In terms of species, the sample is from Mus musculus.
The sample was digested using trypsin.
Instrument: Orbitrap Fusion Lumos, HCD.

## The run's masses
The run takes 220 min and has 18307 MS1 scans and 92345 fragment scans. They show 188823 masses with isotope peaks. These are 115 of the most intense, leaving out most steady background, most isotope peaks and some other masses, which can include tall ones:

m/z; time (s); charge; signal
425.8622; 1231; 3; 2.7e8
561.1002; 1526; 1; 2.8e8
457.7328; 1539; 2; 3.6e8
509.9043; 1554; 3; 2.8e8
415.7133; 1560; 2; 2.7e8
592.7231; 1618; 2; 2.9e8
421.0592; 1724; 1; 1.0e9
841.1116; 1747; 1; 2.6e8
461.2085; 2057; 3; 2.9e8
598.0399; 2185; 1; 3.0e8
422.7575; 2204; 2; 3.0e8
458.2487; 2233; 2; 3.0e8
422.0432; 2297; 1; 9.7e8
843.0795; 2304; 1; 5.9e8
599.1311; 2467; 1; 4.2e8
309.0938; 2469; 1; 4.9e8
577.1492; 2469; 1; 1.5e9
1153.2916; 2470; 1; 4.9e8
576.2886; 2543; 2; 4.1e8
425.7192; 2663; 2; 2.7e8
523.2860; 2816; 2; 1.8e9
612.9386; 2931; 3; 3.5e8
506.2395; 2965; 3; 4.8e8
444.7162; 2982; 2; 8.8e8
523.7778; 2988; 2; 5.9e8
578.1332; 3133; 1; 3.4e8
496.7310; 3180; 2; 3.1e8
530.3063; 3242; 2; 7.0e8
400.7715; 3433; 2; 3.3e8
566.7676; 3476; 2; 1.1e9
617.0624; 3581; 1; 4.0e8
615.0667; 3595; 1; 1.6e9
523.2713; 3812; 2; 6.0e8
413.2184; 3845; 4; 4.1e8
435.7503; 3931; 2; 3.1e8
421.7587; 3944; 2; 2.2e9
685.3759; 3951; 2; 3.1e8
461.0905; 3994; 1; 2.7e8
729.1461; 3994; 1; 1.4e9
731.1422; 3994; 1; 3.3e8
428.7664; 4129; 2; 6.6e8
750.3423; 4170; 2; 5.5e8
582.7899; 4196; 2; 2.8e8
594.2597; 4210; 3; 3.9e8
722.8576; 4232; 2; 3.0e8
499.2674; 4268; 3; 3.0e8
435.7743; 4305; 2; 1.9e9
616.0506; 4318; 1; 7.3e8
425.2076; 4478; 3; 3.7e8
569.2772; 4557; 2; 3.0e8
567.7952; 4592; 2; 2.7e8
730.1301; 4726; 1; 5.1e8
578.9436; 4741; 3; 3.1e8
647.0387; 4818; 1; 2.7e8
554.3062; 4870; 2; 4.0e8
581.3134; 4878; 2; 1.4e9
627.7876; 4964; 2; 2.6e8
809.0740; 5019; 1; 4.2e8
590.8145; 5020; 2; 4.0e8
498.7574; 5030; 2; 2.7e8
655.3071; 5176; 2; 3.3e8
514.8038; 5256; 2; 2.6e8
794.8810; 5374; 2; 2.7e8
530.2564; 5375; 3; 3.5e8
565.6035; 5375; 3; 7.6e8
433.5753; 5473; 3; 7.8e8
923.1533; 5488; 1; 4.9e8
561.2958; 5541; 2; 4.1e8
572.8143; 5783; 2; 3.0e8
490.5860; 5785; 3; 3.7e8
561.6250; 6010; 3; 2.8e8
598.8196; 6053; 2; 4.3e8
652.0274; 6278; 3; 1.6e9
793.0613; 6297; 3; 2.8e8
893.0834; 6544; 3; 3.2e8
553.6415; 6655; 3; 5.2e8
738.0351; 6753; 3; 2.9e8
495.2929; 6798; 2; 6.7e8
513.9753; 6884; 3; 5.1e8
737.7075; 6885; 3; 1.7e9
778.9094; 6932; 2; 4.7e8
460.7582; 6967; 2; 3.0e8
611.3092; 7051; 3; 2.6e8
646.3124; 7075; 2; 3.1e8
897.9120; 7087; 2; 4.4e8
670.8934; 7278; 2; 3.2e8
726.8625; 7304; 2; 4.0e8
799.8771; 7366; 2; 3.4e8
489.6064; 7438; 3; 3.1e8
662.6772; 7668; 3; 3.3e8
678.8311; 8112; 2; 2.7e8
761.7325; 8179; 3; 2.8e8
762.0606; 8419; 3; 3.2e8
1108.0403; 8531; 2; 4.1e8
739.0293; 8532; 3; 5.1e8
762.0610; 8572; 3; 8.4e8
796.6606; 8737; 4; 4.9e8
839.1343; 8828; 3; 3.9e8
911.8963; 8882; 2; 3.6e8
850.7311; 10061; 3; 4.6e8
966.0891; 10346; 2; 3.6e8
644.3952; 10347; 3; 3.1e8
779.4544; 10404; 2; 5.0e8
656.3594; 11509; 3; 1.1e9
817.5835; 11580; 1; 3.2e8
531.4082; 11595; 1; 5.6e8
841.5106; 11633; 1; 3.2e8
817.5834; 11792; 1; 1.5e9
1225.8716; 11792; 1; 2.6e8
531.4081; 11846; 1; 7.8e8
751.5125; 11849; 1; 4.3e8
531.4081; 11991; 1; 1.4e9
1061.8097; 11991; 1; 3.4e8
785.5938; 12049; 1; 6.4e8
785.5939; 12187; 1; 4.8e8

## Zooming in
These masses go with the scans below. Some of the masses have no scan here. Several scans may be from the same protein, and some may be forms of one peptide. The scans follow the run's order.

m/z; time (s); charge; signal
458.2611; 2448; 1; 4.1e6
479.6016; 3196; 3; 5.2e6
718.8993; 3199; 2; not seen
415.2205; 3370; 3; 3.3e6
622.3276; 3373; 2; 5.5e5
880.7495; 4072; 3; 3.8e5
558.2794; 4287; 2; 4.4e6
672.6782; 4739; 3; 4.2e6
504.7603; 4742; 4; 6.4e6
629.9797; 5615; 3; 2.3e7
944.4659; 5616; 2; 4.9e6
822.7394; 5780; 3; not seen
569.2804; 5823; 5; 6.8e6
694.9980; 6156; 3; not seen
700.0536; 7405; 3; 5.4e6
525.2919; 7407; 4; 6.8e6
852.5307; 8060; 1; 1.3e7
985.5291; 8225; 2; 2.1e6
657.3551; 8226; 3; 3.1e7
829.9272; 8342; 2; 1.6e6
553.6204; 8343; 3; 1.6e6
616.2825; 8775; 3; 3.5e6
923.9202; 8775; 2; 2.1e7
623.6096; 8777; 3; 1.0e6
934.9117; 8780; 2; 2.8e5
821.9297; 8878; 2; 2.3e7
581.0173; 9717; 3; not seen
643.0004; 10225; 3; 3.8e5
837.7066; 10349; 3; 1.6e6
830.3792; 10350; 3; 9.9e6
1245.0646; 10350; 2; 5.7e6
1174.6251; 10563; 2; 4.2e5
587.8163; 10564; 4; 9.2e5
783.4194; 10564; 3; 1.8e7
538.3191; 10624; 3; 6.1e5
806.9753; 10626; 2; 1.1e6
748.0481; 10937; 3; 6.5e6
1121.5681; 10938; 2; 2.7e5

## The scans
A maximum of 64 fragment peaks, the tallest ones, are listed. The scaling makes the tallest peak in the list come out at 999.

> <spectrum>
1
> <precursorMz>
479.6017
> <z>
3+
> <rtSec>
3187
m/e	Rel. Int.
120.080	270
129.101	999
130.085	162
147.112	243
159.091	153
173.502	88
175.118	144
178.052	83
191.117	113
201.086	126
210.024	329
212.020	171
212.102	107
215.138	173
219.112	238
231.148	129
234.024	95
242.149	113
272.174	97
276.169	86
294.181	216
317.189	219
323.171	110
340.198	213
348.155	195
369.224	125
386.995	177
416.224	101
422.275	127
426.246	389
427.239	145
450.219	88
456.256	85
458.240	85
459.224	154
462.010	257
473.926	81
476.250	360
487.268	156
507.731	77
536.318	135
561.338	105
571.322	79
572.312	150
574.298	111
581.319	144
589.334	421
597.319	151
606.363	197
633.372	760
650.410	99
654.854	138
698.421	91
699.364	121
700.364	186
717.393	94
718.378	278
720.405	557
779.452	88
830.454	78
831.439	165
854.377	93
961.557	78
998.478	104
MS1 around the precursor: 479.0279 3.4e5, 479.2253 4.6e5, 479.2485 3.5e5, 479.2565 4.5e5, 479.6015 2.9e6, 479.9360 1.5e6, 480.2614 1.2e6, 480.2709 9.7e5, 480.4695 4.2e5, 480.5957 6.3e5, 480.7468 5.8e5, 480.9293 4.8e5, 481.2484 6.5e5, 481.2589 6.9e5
Annotation: 147.112 y1 +K; 294.181 y2 +F; 422.275 y3 +K; 536.318 y4 +N; 633.372 y5 +P; 317.189 y5++; 720.405 y6 +S; 961.557 y8 +LQ; 581.319 y10++ +AE; 654.854 y11++ +F; 276.169 b2 +KF; 476.250 b4 +AE; 589.334 b5 +L; 717.393 b6 +Q; 572.312 b10++; 129.101 y1-H2O; 130.085 y1-NH3; 830.454 y7-H2O; 831.439 y7-NH3; 416.224 y7-NH3++; 458.240 b4-H2O; 459.224 b4-NH3; 571.322 b5-H2O; 700.364 b6-NH3; 561.338 a5; 473.926 precursor-NH3+++; 191.117 int. FA-CO; 201.086 int. AE; 212.102 int. PN; 219.112 int. FA; 242.149 int. LQ; 340.198 int. PNK; 348.155 int. FAE; 487.268 int. PNKF; 120.080 immonium F
Likeliest peptide: KFAELQSPNKFK (confidence 99%)
From: Cytosolic non-specific dipeptidase (Cndp2, Q9D1A2)

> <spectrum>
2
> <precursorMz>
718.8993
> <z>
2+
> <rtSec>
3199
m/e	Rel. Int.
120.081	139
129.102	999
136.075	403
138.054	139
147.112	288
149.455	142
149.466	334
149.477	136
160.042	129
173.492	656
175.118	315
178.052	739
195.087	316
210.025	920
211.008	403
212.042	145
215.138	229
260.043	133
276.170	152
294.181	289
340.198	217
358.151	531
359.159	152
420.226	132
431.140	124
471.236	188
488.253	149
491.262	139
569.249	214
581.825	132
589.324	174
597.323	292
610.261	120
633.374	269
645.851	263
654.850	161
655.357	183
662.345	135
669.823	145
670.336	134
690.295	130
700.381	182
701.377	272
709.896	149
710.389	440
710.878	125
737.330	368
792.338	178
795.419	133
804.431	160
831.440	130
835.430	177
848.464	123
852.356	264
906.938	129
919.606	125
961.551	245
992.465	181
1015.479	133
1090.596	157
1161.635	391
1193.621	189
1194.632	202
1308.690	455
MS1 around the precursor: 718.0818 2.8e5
The same neutral mass as scan 1, at another charge and at about the same time. Recurring here: that scan's b2, b5, y1, y2, y5, y8 and y11++.
Annotation: 147.112 y1 +K; 294.181 y2 +F; 633.374 y5 +PNK; 848.464 y7 +QS; 961.551 y8 +L; 1090.596 y9 +E; 1161.635 y10 +A; 1308.690 y11 +F; 654.850 y11++; 276.170 b2 +KF; 589.324 b5 +AEL; 804.431 b7 +QS; 645.851 b11++; 129.102 y1-H2O; 831.440 y7-NH3; 709.896 precursor-H2O++; 710.389 precursor-NH3++; 340.198 int. PNK; 120.081 immonium F; 655.357 y11++ M+1
Likeliest peptide: KFAELQSPNKFK (confidence 99%)
From: Cytosolic non-specific dipeptidase (Cndp2, Q9D1A2)

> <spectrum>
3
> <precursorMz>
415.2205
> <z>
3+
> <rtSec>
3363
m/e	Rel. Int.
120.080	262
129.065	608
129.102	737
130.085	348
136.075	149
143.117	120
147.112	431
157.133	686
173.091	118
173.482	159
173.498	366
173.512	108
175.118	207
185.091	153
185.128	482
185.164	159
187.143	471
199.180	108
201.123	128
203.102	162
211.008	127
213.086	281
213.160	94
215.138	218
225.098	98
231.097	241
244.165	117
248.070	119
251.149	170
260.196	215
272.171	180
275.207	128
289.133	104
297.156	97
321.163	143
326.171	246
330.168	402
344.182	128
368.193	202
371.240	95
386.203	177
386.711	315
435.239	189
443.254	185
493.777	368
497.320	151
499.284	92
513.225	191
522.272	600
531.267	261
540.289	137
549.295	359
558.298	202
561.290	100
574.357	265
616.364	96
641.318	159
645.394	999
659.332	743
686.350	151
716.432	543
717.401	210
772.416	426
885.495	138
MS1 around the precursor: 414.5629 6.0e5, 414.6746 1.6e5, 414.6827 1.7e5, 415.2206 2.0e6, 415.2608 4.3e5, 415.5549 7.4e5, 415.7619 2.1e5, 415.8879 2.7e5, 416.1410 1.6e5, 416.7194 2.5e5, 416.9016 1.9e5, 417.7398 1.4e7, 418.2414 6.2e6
Annotation: 147.112 y1 +K; 275.207 y2 +K; 435.239 y3 +C(+57.02); 522.272 y4 +S; 659.332 y5 +H; 330.168 y5++; 772.416 y6 +L; 386.711 y6++; 885.495 y7 +L; 443.254 y7++; 493.777 y8++ +T; 558.298 y9++ +E; 129.065 b2 +GA; 129.102 y1-H2O; 130.085 y1-NH3; 641.318 y5-H2O; 321.163 y5-H2O++; 549.295 y9-H2O++; 326.171 int. ETL-H2O; 344.182 int. ETL; 513.225 int. HSC(+57.02)K
Likeliest peptide: GAETLLHSC(+57.02)KK (confidence 99%)
From: Cytosolic non-specific dipeptidase (Cndp2, Q9D1A2)

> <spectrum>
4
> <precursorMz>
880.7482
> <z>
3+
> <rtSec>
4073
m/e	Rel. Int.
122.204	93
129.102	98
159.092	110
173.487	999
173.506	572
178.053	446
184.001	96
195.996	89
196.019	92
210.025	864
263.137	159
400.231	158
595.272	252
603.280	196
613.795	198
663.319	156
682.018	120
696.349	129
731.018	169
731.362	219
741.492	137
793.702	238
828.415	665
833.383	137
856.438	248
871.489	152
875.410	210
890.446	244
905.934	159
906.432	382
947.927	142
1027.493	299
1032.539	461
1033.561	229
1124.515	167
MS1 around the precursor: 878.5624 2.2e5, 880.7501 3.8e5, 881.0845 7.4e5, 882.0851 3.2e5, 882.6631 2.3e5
Annotation: 731.362 y6; 828.415 y7 +P; 613.795 y10++ +FNH; 905.934 y15++; 263.137 b2 +VY; 159.092 immonium W
Likeliest peptide: VYMGHGGKPWVSDFNHPHYQAGR (confidence 60%)
From: Cytosolic non-specific dipeptidase (Cndp2, Q9D1A2), if the peptide is right

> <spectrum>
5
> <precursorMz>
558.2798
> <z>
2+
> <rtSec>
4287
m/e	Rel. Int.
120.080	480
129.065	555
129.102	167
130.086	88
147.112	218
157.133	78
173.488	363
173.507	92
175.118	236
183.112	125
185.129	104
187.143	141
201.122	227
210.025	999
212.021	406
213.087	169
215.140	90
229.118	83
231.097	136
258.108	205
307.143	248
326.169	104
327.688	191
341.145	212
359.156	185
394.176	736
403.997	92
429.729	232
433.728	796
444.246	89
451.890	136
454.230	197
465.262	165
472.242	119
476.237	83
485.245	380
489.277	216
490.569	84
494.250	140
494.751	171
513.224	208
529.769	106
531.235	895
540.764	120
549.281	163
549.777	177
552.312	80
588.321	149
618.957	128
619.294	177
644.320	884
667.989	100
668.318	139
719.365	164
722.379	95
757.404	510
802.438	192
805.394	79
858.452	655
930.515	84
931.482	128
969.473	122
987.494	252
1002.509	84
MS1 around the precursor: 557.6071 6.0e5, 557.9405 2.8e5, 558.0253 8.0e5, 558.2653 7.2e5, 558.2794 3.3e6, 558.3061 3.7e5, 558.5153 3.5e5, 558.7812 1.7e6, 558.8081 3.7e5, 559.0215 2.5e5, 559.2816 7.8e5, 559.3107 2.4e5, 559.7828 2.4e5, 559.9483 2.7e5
Compared with scan 3, this peptide measures about 128.09 Da lighter. Shared peaks include that scan's b2 and y1. Shifted by that mass: scan 3's y3 to 307.143 (y2 here), y4 to 394.176 (y3 here), y5 to 531.235 (y4 here), y6 to 644.320 (y5 here), y7 to 757.404 (y6 here).
Annotation: 147.112 y1 +K; 307.143 y2 +C(+57.02); 394.176 y3 +S; 531.235 y4 +H; 644.320 y5 +L; 757.404 y6 +L; 858.452 y7 +T; 429.729 y7++; 987.494 y8 +E; 494.250 y8++; 529.769 y9++ +A; 129.065 b2 +GA; 258.108 b3 +E; 359.156 b4 +T; 472.242 b5 +L; 722.379 b7 +LH; 129.102 y1-H2O; 130.086 y1-NH3; 513.224 y4-H2O; 485.245 y8-H2O++; 341.145 b4-H2O; 454.230 b5-H2O; 444.246 a5; 187.143 int. TL-CO; 213.087 int. ET-H2O; 215.140 int. TL; 231.097 int. ET; 494.751 y8++ M+1
Likeliest peptide: GAETLLHSC(+57.02)K (confidence 99%)
From: Cytosolic non-specific dipeptidase (Cndp2, Q9D1A2)

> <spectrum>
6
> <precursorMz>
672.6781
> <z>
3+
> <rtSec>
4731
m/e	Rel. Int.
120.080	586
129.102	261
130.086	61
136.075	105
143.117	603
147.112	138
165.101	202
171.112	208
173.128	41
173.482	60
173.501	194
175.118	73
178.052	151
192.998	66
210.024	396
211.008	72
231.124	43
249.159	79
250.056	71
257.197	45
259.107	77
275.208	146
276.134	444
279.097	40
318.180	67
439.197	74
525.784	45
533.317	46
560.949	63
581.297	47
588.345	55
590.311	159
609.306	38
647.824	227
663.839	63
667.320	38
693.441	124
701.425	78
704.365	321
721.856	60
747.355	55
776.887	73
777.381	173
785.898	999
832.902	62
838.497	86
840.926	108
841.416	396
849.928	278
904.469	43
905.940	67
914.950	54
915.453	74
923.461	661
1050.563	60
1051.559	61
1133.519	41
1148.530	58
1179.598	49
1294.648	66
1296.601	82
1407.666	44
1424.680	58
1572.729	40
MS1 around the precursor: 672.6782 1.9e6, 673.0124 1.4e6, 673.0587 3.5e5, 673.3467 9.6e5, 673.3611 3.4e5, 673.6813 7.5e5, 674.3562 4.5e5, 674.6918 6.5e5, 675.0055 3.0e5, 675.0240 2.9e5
Annotation: 147.112 y1 +K; 275.208 y2 +K; 693.441 y5 +RYV; 1050.563 y8 +NQD; 525.784 y8++; 1179.598 y9 +E; 590.311 y9++; 1294.648 y10 +D; 647.824 y10++; 704.365 y11++ +I; 785.898 y12++ +Y; 849.928 y13++ +Q; 923.461 y14++ +F; 171.112 b2 +AV; 318.180 b3 +F; 609.306 b5 +QY; 129.102 y1-H2O; 130.086 y1-NH3; 257.197 y2-H2O; 581.297 y9-H2O++; 776.887 y12-H2O++; 777.381 y12-NH3++; 840.926 y13-H2O++; 841.416 y13-NH3++; 914.950 y14-NH3++; 143.117 a2; 276.134 int. FQ; 439.197 int. FQY; 120.080 immonium F; 136.075 immonium Y; 915.453 y14-NH3++ M+1; 1051.559 y8 M+1
Likeliest peptide: AVFQYIDENQDRYVKK (confidence 99%)
From: Cytosolic non-specific dipeptidase (Cndp2, Q9D1A2)

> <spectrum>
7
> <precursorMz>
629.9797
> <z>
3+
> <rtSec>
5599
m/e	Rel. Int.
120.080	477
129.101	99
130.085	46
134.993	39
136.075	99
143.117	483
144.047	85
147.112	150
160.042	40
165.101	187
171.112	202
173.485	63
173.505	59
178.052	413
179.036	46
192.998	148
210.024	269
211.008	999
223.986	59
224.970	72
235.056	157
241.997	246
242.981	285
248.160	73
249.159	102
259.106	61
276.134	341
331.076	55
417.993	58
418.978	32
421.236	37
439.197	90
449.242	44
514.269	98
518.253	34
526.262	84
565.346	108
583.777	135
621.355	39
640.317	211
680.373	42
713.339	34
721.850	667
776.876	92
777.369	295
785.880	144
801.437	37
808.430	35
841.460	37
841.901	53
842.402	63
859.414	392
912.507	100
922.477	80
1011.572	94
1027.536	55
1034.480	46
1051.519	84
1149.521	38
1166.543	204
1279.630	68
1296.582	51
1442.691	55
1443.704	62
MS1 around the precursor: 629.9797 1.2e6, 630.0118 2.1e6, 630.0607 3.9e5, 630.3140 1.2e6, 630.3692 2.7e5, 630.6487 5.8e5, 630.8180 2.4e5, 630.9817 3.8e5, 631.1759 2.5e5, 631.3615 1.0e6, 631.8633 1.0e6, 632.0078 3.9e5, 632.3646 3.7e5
Against scan 6, the neutral mass is about 128.10 Da lighter. Recurring here: that scan's b2 and y1. Moved by the same mass, divided by the ion's charge: that scan's y5 to 565.346 (y4 here), y8 to 922.477 (y7 here), y9 to 1051.519 (y8 here), y9++ to 526.262 (y8++ here), y10 to 1166.543 (y9 here).
Annotation: 147.112 y1 +K; 565.346 y4 +RYV; 680.373 y5 +D; 808.430 y6 +Q; 922.477 y7 +N; 1051.519 y8 +E; 526.262 y8++; 1166.543 y9 +D; 583.777 y9++; 1279.630 y10 +I; 640.317 y10++; 1442.691 y11 +Y; 721.850 y11++; 785.880 y12++ +Q; 859.414 y13++ +F; 171.112 b2 +AV; 129.101 y1-H2O; 130.085 y1-NH3; 1149.521 y9-NH3; 713.339 y11-NH3++; 776.876 y12-H2O++; 777.369 y12-NH3++; 143.117 a2; 276.134 int. FQ; 439.197 int. FQY; 120.080 immonium F; 136.075 immonium Y; 1443.704 y11 M+1
Likeliest peptide: AVFQYIDENQDRYVK (confidence 99%)
From: Cytosolic non-specific dipeptidase (Cndp2, Q9D1A2)

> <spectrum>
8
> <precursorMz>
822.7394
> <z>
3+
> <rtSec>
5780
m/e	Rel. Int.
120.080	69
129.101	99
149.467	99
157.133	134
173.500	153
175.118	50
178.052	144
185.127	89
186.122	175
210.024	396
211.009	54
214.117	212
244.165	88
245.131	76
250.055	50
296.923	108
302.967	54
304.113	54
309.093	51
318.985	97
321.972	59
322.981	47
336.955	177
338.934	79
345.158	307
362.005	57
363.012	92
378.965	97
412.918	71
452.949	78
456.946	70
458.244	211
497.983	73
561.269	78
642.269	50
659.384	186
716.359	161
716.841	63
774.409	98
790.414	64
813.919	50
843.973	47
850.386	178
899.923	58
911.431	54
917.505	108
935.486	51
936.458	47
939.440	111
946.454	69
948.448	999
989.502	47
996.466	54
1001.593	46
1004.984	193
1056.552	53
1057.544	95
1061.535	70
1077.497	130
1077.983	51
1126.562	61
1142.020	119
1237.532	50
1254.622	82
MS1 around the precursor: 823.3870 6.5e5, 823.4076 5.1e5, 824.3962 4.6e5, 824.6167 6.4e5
Annotation: 175.118 y1 +R; 659.384 y5; 774.409 y6 +N(+0.98); 989.502 y8 +SQ; 1126.562 y9 +H; 1254.622 y11 +GA; 850.386 y16++; 899.923 y17++ +V; 948.448 y18++ +P; 1004.984 y19++ +L; 1061.535 y20++ +L; 214.117 b2 +NV; 345.158 b3 +M; 458.244 b4 +L; 939.440 y18-H2O++; 996.466 y19-NH3++; 186.122 a2; 245.131 int. ML
Likeliest peptide: NVMLLPVGSADDGAHSQN(+0.98)EKLNR (confidence 95%)
From: Cytosolic non-specific dipeptidase (Cndp2, Q9D1A2)

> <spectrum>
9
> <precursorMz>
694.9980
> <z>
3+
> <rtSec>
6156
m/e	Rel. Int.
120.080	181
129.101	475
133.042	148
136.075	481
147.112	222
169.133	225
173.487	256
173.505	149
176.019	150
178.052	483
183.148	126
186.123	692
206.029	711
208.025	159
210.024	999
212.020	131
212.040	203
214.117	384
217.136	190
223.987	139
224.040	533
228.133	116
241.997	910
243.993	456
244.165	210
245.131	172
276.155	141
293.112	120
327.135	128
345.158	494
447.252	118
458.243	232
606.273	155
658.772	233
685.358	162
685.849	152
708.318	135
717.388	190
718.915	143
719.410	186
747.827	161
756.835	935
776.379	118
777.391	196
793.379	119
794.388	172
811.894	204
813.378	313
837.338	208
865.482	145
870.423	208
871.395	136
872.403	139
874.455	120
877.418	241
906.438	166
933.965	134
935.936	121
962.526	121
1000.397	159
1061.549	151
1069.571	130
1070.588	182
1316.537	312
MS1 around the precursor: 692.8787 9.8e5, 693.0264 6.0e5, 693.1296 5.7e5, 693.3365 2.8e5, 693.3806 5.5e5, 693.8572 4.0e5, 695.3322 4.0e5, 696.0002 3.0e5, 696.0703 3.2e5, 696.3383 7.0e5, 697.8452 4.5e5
Against scan 8, this peptide measures about 383.22 Da lighter. Shared peaks include that scan's b2, b3 and b4. Moved by the same mass, divided by the ion's charge: scan 8's y5 to 276.155 (y2 here), y8 to 606.273 (y5 here), y11 to 871.395 (y8 here), y16++ to 658.772 (y13++ here), y17++ to 708.318 (y14++ here).
Annotation: 147.112 y1 +K; 276.155 y2 +E; 606.273 y5 +SQN(+0.98); 871.395 y8 +GAH; 1316.537 y13; 658.772 y13++; 708.318 y14++ +V; 756.835 y15++ +P; 813.378 y16++ +L; 214.117 b2 +NV; 345.158 b3 +M; 458.243 b4 +L; 129.101 y1-H2O; 747.827 y15-H2O++; 186.123 a2; 872.403 y8 M+1
Likeliest peptide: NVMLLPVGSADDGAHSQN(+0.98)EK (confidence 95%)
From: Cytosolic non-specific dipeptidase (Cndp2, Q9D1A2)

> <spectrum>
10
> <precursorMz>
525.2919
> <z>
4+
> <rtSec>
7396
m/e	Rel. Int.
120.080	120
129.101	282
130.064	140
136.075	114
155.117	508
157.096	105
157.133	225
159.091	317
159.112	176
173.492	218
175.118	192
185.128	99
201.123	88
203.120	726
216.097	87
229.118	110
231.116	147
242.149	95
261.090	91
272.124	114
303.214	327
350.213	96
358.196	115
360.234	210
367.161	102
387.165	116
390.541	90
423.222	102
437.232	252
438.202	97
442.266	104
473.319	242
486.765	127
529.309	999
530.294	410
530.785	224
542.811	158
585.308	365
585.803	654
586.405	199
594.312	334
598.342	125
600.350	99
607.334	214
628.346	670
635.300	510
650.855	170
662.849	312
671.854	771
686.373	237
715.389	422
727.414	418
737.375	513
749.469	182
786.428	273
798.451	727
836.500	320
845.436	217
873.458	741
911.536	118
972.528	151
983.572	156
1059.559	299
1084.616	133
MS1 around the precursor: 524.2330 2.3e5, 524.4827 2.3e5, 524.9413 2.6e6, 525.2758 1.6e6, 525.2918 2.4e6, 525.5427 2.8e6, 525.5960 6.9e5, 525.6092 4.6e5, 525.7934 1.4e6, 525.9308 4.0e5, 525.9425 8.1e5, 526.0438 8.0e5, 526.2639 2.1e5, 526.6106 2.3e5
Annotation: 175.118 y1 +R; 303.214 y2 +K; 529.309 y4 +PE; 715.389 y5 +W; 358.196 y5++; 786.428 y6 +A; 873.458 y7 +S; 437.232 y7++; 972.528 y8 +V; 486.765 y8++; 1059.559 y9 +S; 594.312 y10++ +Q; 650.855 y11++ +I; 686.373 y12++ +A; 442.266 b4; 628.346 b5 +W; 727.414 b6 +V; 798.451 b7 +A; 911.536 b8 +I; 585.308 y10-H2O++; 585.803 y10-NH3++; 600.350 a5; 157.133 int. LA-CO; 185.128 int. LA; 216.097 int. QS; 242.149 int. IQ; 387.165 int. AEW; 159.091 immonium W
Likeliest peptide: KLAEWVAIQSVSAWPEKR (confidence 99%)
From: Cytosolic non-specific dipeptidase (Cndp2, Q9D1A2)
Probable second peptide in the scan: VMEETFSYLLGRK/3 at m/z 524.94, with 231.116 b2; 360.234 y3; 473.319 y4; 586.405 y5; 749.469 y6; 836.500 y7; 983.572 y8; 1084.616 y9

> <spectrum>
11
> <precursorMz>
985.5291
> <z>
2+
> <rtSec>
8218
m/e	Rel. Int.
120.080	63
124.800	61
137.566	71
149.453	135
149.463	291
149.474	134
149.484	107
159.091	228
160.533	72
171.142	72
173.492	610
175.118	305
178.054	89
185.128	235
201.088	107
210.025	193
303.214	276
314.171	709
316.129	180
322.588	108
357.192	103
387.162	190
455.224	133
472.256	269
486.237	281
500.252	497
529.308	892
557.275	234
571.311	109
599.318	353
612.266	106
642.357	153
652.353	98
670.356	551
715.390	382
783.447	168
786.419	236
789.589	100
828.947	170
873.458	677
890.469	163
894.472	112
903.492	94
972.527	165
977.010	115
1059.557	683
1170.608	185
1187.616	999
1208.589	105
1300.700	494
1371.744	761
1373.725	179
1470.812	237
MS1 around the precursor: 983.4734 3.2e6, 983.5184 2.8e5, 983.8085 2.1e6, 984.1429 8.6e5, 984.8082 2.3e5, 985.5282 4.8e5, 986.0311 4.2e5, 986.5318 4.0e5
Compared with scan 10, this peptide measures about 128.09 Da lighter. Recurring here: that scan's y1, y2, y4, y5, y6, y7, y8 and y9. Shifted by that mass: that scan's b4 to 314.171 (b3 here), b5 to 500.252 (b4 here), b6 to 599.318 (b5 here), b7 to 670.356 (b6 here), b8 to 783.447 (b7 here).
Annotation: 175.118 y1 +R; 303.214 y2 +K; 529.308 y4 +PE; 715.390 y5 +W; 786.419 y6 +A; 873.458 y7 +S; 972.527 y8 +V; 1059.557 y9 +S; 1187.616 y10 +Q; 1300.700 y11 +I; 1371.744 y12 +A; 1470.812 y13 +V; 828.947 y14++ +W; 185.128 b2 +LA; 314.171 b3 +E; 500.252 b4 +W; 599.318 b5 +V; 670.356 b6 +A; 783.447 b7 +I; 894.472 b8-NH3; 472.256 a4; 642.357 a6; 977.010 precursor-NH3++; 201.088 int. AE; 316.129 int. EW; 357.192 int. WVA; 486.237 int. AEWV; 159.091 immonium W
Likeliest peptide: LAEWVAIQSVSAWPEKR (confidence 99%)
From: Cytosolic non-specific dipeptidase (Cndp2, Q9D1A2)

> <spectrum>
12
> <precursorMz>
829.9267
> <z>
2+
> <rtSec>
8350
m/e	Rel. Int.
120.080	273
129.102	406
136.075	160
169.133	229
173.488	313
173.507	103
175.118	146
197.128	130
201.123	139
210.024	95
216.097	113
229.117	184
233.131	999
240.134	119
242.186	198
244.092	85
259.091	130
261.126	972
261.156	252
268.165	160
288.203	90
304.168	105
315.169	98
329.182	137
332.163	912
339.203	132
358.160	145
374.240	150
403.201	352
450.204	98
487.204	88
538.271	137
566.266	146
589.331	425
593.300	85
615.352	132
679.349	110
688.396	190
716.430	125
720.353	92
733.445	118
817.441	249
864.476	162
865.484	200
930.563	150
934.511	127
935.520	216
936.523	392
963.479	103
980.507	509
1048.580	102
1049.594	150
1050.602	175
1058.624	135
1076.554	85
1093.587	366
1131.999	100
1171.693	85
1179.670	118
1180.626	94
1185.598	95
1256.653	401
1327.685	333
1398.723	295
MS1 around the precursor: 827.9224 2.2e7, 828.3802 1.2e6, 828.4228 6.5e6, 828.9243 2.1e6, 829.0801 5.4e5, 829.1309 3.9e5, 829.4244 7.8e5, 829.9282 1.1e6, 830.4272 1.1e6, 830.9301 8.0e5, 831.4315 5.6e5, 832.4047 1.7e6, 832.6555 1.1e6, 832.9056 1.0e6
Annotation: 261.156 y2 +KN; 374.240 y3 +L; 589.331 y5 +SQ; 688.396 y6 +V; 817.441 y7 +E; 980.507 y8 +Y; 1093.587 y9 +L; 1256.653 y10 +Y; 1327.685 y11 +A; 261.126 b2 +M(+15.99)L; 332.163 b3 +A; 403.201 b4 +A; 566.266 b5 +Y; 679.349 b6 +L; 963.479 y8-NH3; 1076.554 y9-NH3; 197.128 b2-CH4SO; 268.165 b3-CH4SO; 339.203 b4-CH4SO; 615.352 b6-CH4SO; 233.131 a2; 304.168 a3; 538.271 a5; 216.097 int. SQ; 242.186 int. LK; 315.169 int. VSQ; 329.182 int. SQL; 136.075 immonium Y
Likeliest peptide: M(+15.99)LAAYLYEVSQLKN (confidence 99%)
From: Cytosolic non-specific dipeptidase (Cndp2, Q9D1A2)
Probable second peptide in the scan: VEEEIQTLSQVLAAK/2 at m/z 829.45, with 229.117 b2; 358.160 b3; 487.204 b4; 716.430 y7; 930.563 y9; 1058.624 y10

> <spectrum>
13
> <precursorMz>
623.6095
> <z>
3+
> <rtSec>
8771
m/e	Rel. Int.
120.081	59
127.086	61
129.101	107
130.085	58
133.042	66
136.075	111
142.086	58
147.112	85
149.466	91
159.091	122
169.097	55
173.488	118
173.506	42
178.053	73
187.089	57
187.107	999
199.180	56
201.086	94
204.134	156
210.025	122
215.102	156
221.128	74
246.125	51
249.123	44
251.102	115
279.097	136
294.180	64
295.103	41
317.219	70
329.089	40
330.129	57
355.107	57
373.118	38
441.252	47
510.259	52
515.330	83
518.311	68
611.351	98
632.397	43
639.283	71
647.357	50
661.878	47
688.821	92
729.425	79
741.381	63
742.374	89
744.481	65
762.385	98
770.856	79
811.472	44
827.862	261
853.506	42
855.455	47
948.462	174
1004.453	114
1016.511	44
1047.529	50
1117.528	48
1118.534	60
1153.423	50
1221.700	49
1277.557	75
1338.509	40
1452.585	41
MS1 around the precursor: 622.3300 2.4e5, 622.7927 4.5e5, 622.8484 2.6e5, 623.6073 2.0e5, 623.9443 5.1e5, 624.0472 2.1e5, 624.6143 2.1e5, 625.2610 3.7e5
Annotation: 147.112 y1 +K; 204.134 y2 +G; 317.219 y3 +L; 1004.453 y8; 1117.528 y9 +I; 1277.557 y10 +C(+57.02); 639.283 y10++; 688.821 y11++ +V; 827.862 y13++ +DY; 215.102 b2 +DV; 330.129 b3 +D; 129.101 y1-H2O; 130.085 y1-NH3; 187.107 a2; 251.102 int. DY-CO; 279.097 int. DY; 133.042 immonium C(cam); 136.075 immonium Y; 159.091 immonium W; 1118.534 y9 M+1
Likeliest peptide: DVDYVC(+57.02)ISDNYWLGK + a sodium ion in place of a proton (+21.982 Da) (site open) (confidence 90%)
From: Cytosolic non-specific dipeptidase (Cndp2, Q9D1A2)

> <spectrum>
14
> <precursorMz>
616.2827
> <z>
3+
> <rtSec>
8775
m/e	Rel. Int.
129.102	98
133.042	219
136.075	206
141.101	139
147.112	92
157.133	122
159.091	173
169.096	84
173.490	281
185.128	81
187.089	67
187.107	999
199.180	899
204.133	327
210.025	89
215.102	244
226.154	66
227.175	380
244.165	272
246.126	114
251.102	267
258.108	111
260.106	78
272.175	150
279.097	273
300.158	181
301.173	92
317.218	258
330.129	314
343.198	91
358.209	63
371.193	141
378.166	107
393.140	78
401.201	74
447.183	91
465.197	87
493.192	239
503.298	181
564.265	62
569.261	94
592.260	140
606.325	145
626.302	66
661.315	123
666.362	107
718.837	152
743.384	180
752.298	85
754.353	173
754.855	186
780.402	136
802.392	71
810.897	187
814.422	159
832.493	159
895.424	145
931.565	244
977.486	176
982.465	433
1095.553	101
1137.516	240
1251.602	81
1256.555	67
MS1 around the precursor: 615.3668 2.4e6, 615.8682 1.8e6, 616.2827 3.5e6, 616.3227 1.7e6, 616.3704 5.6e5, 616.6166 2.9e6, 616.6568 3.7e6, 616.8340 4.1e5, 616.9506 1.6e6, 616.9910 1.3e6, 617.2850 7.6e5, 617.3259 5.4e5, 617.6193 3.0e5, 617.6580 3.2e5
Relative to scan 13, this peptide measures about 21.98 Da lighter. Recurring here: scan 13's b2, b3, y1, y2 and y3. Moved by the same mass: that scan's y8 to 982.465, y9 to 1095.553.
Annotation: 147.112 y1 +K; 204.133 y2 +G; 317.218 y3 +L; 503.298 y4 +W; 666.362 y5 +Y; 780.402 y6 +N; 895.424 y7 +D; 982.465 y8 +S; 1095.553 y9 +I; 215.102 b2 +DV; 330.129 b3 +D; 493.192 b4 +Y; 592.260 b5 +V; 752.298 b6 +C(+57.02); 129.102 y1-H2O; 187.107 a2; 465.197 a4; 564.265 a5; 378.166 int. VDY; 393.140 int. DNY; 133.042 immonium C(cam); 136.075 immonium Y; 159.091 immonium W
Likeliest peptide: DVDYVC(+57.02)ISDNYWLGK (confidence 99%)
From: Cytosolic non-specific dipeptidase (Cndp2, Q9D1A2)
Probable second peptide in the scan: LILADALC(+57.02)YAHTFNPK/3 at m/z 616.32, with 227.175 b2; 244.165 y2; 358.209 y3; 606.325 y5; 743.384 y6; 814.422 y7; 977.486 y8; 1137.516 y9

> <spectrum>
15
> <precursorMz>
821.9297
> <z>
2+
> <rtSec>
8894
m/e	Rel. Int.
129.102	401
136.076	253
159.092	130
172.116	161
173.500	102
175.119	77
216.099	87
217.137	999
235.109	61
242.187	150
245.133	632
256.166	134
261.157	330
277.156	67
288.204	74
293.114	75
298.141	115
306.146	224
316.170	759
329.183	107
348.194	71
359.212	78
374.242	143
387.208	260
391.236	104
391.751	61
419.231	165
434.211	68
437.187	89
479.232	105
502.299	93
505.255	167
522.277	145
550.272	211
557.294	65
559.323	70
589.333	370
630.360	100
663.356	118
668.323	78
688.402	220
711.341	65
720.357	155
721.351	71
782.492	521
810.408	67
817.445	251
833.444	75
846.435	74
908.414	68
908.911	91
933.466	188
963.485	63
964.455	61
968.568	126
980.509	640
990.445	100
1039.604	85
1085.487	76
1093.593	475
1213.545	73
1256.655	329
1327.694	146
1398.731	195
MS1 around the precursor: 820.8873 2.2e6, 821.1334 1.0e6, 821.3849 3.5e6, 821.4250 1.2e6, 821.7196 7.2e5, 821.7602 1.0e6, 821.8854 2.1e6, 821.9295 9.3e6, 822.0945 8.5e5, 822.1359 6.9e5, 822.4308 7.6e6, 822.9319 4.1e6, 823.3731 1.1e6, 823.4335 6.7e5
Compared with scan 12, this peptide measures about 15.99 Da lighter. The peaks in common include scan 12's y3, y5, y6, y7, y8, y9, y10 and y11. Shifted by that mass: scan 12's b2 to 245.133, b3 to 316.170, b4 to 387.208, b5 to 550.272, b6 to 663.356.
Annotation: 261.157 y2 +KN; 374.242 y3 +L; 502.299 y4 +Q; 589.333 y5 +S; 688.402 y6 +V; 817.445 y7 +E; 980.509 y8 +Y; 1093.593 y9 +L; 1256.655 y10 +Y; 1327.694 y11 +A; 1398.731 y12 +A; 245.133 b2 +ML; 316.170 b3 +A; 387.208 b4 +A; 550.272 b5 +Y; 663.356 b6 +L; 963.485 y8-NH3; 217.137 a2; 359.212 a4; 522.277 a5; 216.099 int. SQ; 235.109 int. AY; 242.187 int. LK; 256.166 int. LAA; 277.156 int. YL; 293.114 int. YE; 306.146 int. AAY; 329.183 int. SQL; 348.194 int. AYL; 419.231 int. LAAY; 136.076 immonium Y
Likeliest peptide: MLAAYLYEVSQLKN (confidence 99%)
From: Cytosolic non-specific dipeptidase (Cndp2, Q9D1A2)
Probable second peptide in the scan: AKVDEFPLC(+57.02)GHMVSDEYEQLSSEALEAAR/4 at m/z 821.13, with 175.119 y1; 559.323 y5; 630.360 y6; 846.435 y8; 933.466 y9

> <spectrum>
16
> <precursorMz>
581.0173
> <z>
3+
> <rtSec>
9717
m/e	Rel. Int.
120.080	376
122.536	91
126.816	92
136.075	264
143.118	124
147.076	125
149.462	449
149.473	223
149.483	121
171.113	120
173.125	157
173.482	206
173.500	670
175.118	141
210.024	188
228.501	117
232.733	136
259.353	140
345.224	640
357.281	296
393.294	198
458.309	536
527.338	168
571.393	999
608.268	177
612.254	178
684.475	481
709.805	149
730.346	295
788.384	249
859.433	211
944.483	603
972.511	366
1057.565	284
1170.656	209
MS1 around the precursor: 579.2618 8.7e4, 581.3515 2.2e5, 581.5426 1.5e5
Annotation: 175.118 y1 +R; 345.224 y3 +GL; 458.309 y4 +I; 571.393 y5 +L; 684.475 y6 +I; 527.338 b4; 944.483 b8; 1057.565 b9 +I; 1170.656 b10 +I; 143.118 int. IG-CO; 171.113 int. IG
Likeliest peptide: KVWINTSDIILIGLR (confidence 99%)
From: Eukaryotic translation initiation factor 1A (Eif1a, Q60872)

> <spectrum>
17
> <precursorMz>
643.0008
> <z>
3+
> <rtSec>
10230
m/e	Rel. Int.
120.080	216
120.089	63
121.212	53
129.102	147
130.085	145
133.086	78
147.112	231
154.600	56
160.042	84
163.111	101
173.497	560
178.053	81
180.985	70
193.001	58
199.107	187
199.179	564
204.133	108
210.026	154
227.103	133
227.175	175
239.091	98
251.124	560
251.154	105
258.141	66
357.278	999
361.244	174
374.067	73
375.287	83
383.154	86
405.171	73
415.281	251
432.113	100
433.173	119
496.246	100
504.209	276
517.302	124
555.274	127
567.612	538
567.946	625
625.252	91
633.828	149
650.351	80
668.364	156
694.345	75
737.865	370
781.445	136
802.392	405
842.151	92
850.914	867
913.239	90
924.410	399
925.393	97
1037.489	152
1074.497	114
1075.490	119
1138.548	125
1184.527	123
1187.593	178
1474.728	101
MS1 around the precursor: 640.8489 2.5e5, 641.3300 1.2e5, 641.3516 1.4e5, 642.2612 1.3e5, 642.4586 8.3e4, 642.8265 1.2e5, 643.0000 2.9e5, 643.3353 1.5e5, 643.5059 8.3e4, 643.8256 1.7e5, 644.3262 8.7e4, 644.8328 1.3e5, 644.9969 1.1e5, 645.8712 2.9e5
Annotation: 147.112 y1 +K; 517.302 y4 +LQE; 1074.497 y8; 1187.593 y9 +L; 694.345 y11++ +SI; 1474.728 y12 +S; 737.865 y12++; 802.392 y13++ +E; 850.914 y14++ +P; 567.612 y14+++; 227.175 b2 +IL; 129.102 y1-H2O; 130.085 y1-NH3; 258.141 y2-H2O; 199.179 a2; 120.080 immonium F; 567.946 y14+++ M+1
Likeliest peptide: ILPESSILFLC(+57.02)DLQEK with a sodium ion in place of a proton (+21.982 Da); the site is not settled (confidence 90%)
From: Isochorismatase domain-containing protein 2A (Isoc2a, P85094)

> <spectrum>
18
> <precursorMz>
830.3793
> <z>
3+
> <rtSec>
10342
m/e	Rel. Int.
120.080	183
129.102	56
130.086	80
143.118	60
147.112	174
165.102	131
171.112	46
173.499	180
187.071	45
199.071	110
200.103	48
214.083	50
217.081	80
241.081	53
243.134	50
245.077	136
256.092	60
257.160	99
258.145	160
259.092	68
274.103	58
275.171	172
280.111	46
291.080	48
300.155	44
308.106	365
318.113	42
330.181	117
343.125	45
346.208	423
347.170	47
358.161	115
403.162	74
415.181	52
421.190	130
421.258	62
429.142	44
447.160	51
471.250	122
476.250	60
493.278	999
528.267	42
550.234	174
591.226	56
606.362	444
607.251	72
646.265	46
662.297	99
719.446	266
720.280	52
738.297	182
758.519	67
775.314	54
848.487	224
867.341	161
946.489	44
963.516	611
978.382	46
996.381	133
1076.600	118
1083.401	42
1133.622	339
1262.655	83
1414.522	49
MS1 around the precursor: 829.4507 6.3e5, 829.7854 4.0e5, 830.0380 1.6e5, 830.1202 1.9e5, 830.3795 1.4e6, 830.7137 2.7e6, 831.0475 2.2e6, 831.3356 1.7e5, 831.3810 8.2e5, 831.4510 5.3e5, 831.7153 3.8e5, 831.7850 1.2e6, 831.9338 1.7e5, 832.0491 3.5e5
Annotation: 147.112 y1 +K; 275.171 y2 +Q; 346.208 y3 +A; 493.278 y4 +F; 606.362 y5 +I; 719.446 y6 +L; 848.487 y7 +E; 963.516 y8 +D; 1076.600 y9 +L; 1133.622 y10 +G; 1262.655 y11 +E; 308.106 b2 +FC(+57.02); 421.190 b3 +L; 550.234 b4 +E; 607.251 b5 +G; 738.297 b6 +M; 867.341 b7 +E; 996.381 b8 +E; 129.102 y1-H2O; 130.086 y1-NH3; 257.160 y2-H2O; 258.145 y2-NH3; 476.250 y4-NH3; 946.489 y8-NH3; 720.280 b6-H2O; 280.111 a2; 143.118 int. GL-CO; 171.112 int. GL; 187.071 int. EG; 199.071 int. ES-H2O; 200.103 int. AQ; 217.081 int. ES; 241.081 int. EE-H2O; 243.134 int. LE; 245.077 int. DE; 256.092 int. ESG-H2O; 259.092 int. EE; 274.103 int. ESG; 300.155 int. LEG; 318.113 int. EGM; 347.170 int. FAQ; 358.161 int. LDE; 403.162 int. C(+57.02)LE; 415.181 int. EGLD; 120.080 immonium F
Likeliest peptide: FC(+57.02)LEGMEESGSEGLDELIFAQK (confidence 99%)
From: Cytosolic non-specific dipeptidase (Cndp2, Q9D1A2)

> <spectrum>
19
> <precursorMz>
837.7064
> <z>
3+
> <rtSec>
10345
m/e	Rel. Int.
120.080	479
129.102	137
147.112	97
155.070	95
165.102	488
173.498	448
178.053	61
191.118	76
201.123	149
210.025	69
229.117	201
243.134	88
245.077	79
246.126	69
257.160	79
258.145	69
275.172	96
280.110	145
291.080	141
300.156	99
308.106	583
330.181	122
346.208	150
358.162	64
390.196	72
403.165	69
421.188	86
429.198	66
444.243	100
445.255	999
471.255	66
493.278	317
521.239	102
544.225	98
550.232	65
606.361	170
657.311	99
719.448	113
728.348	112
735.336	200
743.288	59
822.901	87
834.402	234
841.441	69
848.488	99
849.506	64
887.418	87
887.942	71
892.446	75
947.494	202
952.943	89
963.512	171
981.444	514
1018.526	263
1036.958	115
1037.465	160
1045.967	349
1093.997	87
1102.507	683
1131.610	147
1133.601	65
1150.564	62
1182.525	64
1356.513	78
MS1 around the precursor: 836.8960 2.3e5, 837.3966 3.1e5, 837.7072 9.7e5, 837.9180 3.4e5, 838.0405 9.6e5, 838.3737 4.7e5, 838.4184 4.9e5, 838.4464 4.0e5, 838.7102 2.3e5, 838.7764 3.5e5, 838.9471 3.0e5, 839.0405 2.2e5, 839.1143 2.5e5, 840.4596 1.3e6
Compared with scan 18, the neutral mass is about 21.98 Da heavier. The peaks in common include scan 18's y2, y3, y4, y5, y6, y7, y8 and y10.
Annotation: 147.112 y1 +K; 275.172 y2 +Q; 346.208 y3 +A; 493.278 y4 +F; 606.361 y5 +I; 719.448 y6 +L; 848.488 y7 +E; 963.512 y8 +D; 1133.601 y10 +GL; 822.901 y15++; 887.418 y16++ +E; 952.943 y17++ +M; 981.444 y18++ +G; 1045.967 y19++ +E; 1102.507 y20++ +L; 735.336 y20+++; 1182.525 y21++ +C(+57.02); 308.106 b2 +FC(+57.02); 421.188 b3 +L; 550.232 b4 +E; 129.102 y1-H2O; 257.160 y2-H2O; 258.145 y2-NH3; 1036.958 y19-H2O++; 1037.465 y19-NH3++; 1093.997 y20-NH3++; 280.110 a2; 201.123 int. LD-CO; 229.117 int. LD; 243.134 int. LE; 245.077 int. DE; 300.156 int. LEG; 358.162 int. LDE; 403.165 int. C(+57.02)LE; 120.080 immonium F
Likeliest peptide: FC(+57.02)LEGMEESGSEGLDELIFAQK with a sodium ion in place of a proton (+21.982 Da) (unlocalised) (confidence 90%)
From: Cytosolic non-specific dipeptidase (Cndp2, Q9D1A2)

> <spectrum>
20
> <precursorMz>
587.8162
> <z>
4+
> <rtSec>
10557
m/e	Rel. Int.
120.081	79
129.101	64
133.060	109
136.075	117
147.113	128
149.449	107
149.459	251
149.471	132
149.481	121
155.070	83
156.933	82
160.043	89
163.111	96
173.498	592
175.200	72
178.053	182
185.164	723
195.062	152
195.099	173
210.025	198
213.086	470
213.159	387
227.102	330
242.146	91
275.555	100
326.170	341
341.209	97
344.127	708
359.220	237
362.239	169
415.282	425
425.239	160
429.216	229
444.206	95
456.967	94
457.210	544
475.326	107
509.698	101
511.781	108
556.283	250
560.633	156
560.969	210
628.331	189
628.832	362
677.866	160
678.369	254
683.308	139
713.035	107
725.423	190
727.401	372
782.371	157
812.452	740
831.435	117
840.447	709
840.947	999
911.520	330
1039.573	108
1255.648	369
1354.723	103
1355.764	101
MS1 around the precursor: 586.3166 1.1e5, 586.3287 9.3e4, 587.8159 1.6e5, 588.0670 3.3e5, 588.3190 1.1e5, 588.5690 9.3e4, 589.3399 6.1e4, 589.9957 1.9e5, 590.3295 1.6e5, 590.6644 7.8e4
Annotation: 147.113 y1 +K; 362.239 y3 +SK; 475.326 y4 +L; 725.423 y6 +SY; 812.452 y7 +S; 911.520 y8 +V; 1039.573 y9 +Q; 1255.648 y11 +SE; 628.331 y11++; 1354.723 y12 +V; 677.866 y12++; 727.401 y13++ +V; 840.447 y15++ +PE; 560.633 y15+++; 213.159 b2 +LV; 425.239 b4 +PD; 556.283 b5 +M; 129.101 y1-H2O; 511.781 y9-NH3++; 831.435 y15-H2O++; 185.164 a2; 326.170 int. PEV; 344.127 int. PDM; 444.206 int. VSEQ; 457.210 int. PDMI; 683.308 int. PDMIPE; 136.075 immonium Y; 560.969 y15+++ M+1; 678.369 y12++ M+1; 840.947 y15++ M+1
Likeliest peptide: LVPDMIPEVVSEQVSSYLSKK (confidence 99%)
From: Cytosolic non-specific dipeptidase (Cndp2, Q9D1A2)

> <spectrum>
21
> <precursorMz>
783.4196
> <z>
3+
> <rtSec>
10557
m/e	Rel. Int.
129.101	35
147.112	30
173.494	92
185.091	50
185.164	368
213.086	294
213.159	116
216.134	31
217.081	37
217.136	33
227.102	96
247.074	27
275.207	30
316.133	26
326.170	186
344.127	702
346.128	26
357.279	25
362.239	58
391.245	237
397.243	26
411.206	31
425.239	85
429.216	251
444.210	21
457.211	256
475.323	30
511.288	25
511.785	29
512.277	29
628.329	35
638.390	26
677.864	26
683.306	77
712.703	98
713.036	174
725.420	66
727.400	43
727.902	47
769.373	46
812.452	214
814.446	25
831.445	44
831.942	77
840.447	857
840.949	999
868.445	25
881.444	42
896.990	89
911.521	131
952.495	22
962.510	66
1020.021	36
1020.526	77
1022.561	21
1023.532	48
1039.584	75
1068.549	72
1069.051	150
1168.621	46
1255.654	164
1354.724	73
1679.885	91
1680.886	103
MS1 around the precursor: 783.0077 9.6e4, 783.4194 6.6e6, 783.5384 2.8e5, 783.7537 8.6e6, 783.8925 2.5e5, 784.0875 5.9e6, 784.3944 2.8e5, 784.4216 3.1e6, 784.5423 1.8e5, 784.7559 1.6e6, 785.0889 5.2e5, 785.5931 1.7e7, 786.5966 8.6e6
Same neutral mass as scan 20, at another charge and at about the same time. Recurring here: that scan's y8, y9, y11, y11++, y12, y12++, y13++ and y15++.
Annotation: 147.112 y1 +K; 275.207 y2 +K; 362.239 y3 +S; 475.323 y4 +L; 638.390 y5 +Y; 725.420 y6 +S; 812.452 y7 +S; 911.521 y8 +V; 1039.584 y9 +Q; 1168.621 y10 +E; 1255.654 y11 +S; 628.329 y11++; 1354.724 y12 +V; 677.864 y12++; 727.400 y13++ +V; 1679.885 y15 +PE; 840.447 y15++; 896.990 y16++ +I; 962.510 y17++ +M; 1020.021 y18++ +D; 1068.549 y19++ +P; 712.703 y19+++; 213.159 b2 +LV; 425.239 b4 +PD; 129.101 y1-H2O; 1022.561 y9-NH3; 511.288 y9-H2O++; 511.785 y9-NH3++; 831.445 y15-H2O++; 185.164 a2; 397.243 a4; 185.091 int. PD-CO; 213.086 int. PD; 216.134 int. SK; 217.081 int. SE; 227.102 int. PE; 247.074 int. DM; 326.170 int. PEV; 344.127 int. PDM; 444.210 int. VSEQ; 457.211 int. PDMI; 683.306 int. PDMIPE; 713.036 y19+++ M+1; 727.902 y13++ M+1; 831.942 y15-H2O++ M+1; 840.949 y15++ M+1; 1020.526 y18++ M+1; 1069.051 y19++ M+1; 1680.886 y15 M+1
Likeliest peptide: LVPDMIPEVVSEQVSSYLSKK (confidence 99%)
From: Cytosolic non-specific dipeptidase (Cndp2, Q9D1A2)

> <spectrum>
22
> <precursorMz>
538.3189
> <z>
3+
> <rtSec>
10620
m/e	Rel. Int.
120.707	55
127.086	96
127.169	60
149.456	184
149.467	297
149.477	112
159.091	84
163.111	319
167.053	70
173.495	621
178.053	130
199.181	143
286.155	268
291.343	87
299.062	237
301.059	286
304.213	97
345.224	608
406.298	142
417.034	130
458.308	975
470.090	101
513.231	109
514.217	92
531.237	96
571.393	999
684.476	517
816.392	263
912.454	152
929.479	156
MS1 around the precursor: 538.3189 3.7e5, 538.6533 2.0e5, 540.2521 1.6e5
Relative to scan 16, this peptide measures about 128.10 Da lighter. Shared peaks include that scan's y3, y4, y5 and y6. Moved by the same mass: that scan's b8 to 816.392 (b7 here), b9 to 929.479 (b8 here).
Annotation: 345.224 y3 +GLR; 458.308 y4 +I; 571.393 y5 +L; 684.476 y6 +I; 286.155 b2 +VW; 816.392 b7; 929.479 b8 +I; 912.454 b8-NH3; 159.091 immonium W
Likeliest peptide: VWINTSDIILIGLR (confidence 90%)
From: Eukaryotic translation initiation factor 1A (Eif1a, Q60872)

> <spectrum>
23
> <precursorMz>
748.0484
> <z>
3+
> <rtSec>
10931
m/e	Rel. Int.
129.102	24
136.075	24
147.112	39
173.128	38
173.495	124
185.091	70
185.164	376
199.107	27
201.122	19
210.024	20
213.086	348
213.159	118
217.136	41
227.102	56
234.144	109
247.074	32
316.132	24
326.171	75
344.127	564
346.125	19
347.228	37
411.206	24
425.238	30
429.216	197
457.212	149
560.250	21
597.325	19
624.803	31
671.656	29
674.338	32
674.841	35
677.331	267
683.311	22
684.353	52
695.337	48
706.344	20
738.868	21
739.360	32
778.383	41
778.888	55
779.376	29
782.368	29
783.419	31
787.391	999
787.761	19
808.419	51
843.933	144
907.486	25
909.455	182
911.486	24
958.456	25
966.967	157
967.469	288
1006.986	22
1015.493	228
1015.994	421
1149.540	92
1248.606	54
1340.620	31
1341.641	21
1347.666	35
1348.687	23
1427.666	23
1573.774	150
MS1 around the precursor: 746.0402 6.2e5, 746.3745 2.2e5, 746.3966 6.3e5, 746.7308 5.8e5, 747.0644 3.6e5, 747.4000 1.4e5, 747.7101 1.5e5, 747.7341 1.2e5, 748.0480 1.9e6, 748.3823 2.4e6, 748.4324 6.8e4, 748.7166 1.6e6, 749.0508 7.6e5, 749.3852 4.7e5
Against scan 20, this peptide measures about 106.11 Da lighter. Recurring here: that scan's b2, b4 and y1. Moved by the same mass, divided by the ion's charge: that scan's y11 to 1149.540 (y10 here), y12 to 1248.606 (y11 here), y12++ to 624.803 (y11++ here), y13++ to 674.338 (y12++ here), y15++ to 787.391 (y14++ here).
Annotation: 147.112 y1 +K; 234.144 y2 +S; 347.228 y3 +L; 597.325 y5 +SY; 684.353 y6 +S; 783.419 y7 +V; 911.486 y8 +Q; 1149.540 y10 +SE(+21.98); 1248.606 y11 +V; 624.803 y11++; 1347.666 y12 +V; 674.338 y12++; 738.868 y13++ +E; 1573.774 y14 +P; 787.391 y14++; 843.933 y15++ +I; 909.455 y16++ +M; 966.967 y17++ +D; 1015.493 y18++ +P; 677.331 y18+++; 213.159 b2 +LV; 425.238 b4 +PD; 129.102 y1-H2O; 778.383 y14-H2O++; 778.888 y14-NH3++; 958.456 y17-NH3++; 1006.986 y18-NH3++; 185.164 a2; 173.128 int. LS-CO; 185.091 int. PD-CO; 199.107 int. PE-CO; 201.122 int. LS; 213.086 int. PD; 227.102 int. PE; 247.074 int. DM; 326.171 int. PEV; 344.127 int. PDM; 457.212 int. PDMI; 136.075 immonium Y; 674.841 y12++ M+1; 967.469 y17++ M+1; 1015.994 y18++ M+1
Likeliest peptide: LVPDMIPEVVSEQVSSYLSK + a sodium ion in place of a proton (+21.982 Da) (site open) (confidence 90%)
From: Cytosolic non-specific dipeptidase (Cndp2, Q9D1A2)

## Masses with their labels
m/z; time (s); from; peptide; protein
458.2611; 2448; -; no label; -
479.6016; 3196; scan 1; KFAELQSPNKFK; Cndp2
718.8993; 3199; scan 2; KFAELQSPNKFK; Cndp2
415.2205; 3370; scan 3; GAETLLHSC(+57.02)KK; Cndp2
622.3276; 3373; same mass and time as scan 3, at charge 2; GAETLLHSC(+57.02)KK; Cndp2
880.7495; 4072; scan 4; VYMGHGGKPWVSDFNHPHYQAGR (uncertain); Cndp2, if the peptide is right
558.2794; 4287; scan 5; GAETLLHSC(+57.02)K; Cndp2
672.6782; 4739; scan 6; AVFQYIDENQDRYVKK; Cndp2
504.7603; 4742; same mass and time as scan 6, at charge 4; AVFQYIDENQDRYVKK; Cndp2
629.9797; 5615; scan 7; AVFQYIDENQDRYVK; Cndp2
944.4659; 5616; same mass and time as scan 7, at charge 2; AVFQYIDENQDRYVK; Cndp2
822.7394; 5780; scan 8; NVMLLPVGSADDGAHSQN(+0.98)EKLNR; Cndp2
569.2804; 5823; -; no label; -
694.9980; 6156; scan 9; NVMLLPVGSADDGAHSQN(+0.98)EK; Cndp2
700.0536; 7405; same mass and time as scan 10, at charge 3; KLAEWVAIQSVSAWPEKR; Cndp2
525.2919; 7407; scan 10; KLAEWVAIQSVSAWPEKR; Cndp2
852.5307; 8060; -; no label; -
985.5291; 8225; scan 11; LAEWVAIQSVSAWPEKR; Cndp2
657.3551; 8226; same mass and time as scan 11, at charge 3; LAEWVAIQSVSAWPEKR; Cndp2
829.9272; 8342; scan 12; M(+15.99)LAAYLYEVSQLKN; Cndp2
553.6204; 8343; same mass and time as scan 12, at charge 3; M(+15.99)LAAYLYEVSQLKN; Cndp2
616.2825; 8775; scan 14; DVDYVC(+57.02)ISDNYWLGK; Cndp2
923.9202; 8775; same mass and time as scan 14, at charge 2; DVDYVC(+57.02)ISDNYWLGK; Cndp2
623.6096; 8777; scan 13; DVDYVC(+57.02)ISDNYWLGK plus a sodium ion in place of a proton (+21.982 Da), site not determined; Cndp2
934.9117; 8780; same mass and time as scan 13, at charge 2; DVDYVC(+57.02)ISDNYWLGK and a sodium ion in place of a proton (+21.982 Da), position not fixed by the fragments; Cndp2
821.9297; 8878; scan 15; MLAAYLYEVSQLKN; Cndp2
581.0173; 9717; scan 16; KVWINTSDIILIGLR; Eif1a
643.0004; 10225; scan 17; ILPESSILFLC(+57.02)DLQEK, carrying a sodium ion in place of a proton (+21.982 Da) at an undetermined site; Isoc2a
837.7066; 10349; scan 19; FC(+57.02)LEGMEESGSEGLDELIFAQK with a sodium ion in place of a proton (+21.982 Da); the site is not settled; Cndp2
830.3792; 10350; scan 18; FC(+57.02)LEGMEESGSEGLDELIFAQK; Cndp2
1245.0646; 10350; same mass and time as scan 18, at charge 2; FC(+57.02)LEGMEESGSEGLDELIFAQK; Cndp2
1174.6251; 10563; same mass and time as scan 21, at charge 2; LVPDMIPEVVSEQVSSYLSKK; Cndp2
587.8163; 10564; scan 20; LVPDMIPEVVSEQVSSYLSKK; Cndp2
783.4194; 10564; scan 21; LVPDMIPEVVSEQVSSYLSKK; Cndp2
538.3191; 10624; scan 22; VWINTSDIILIGLR; Eif1a
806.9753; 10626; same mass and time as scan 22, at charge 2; VWINTSDIILIGLR; Eif1a
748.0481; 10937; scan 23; LVPDMIPEVVSEQVSSYLSK with a sodium ion in place of a proton (+21.982 Da); the site is not settled; Cndp2
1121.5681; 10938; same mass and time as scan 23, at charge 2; LVPDMIPEVVSEQVSSYLSK and a sodium ion in place of a proton (+21.982 Da), position not fixed by the fragments; Cndp2

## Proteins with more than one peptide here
- Scans 1, 2, 3, 5, 6, 7, 8, 9, 10, 11, 12, 13, 14, 15, 18, 19, 20, 21 and 23: 14 peptides of Cytosolic non-specific dipeptidase (Cndp2, Q9D1A2). These scans cover residues 6-38, 160-181, 187-201, 292-302, 344-375, 431-453 and 462-475 of its 475 residues. Scan 4 may belong here too.
- Scans 16 and 22: 2 peptides of Eukaryotic translation initiation factor 1A (Eif1a, Q60872). These scans cover residues 68-82 of its 144 residues.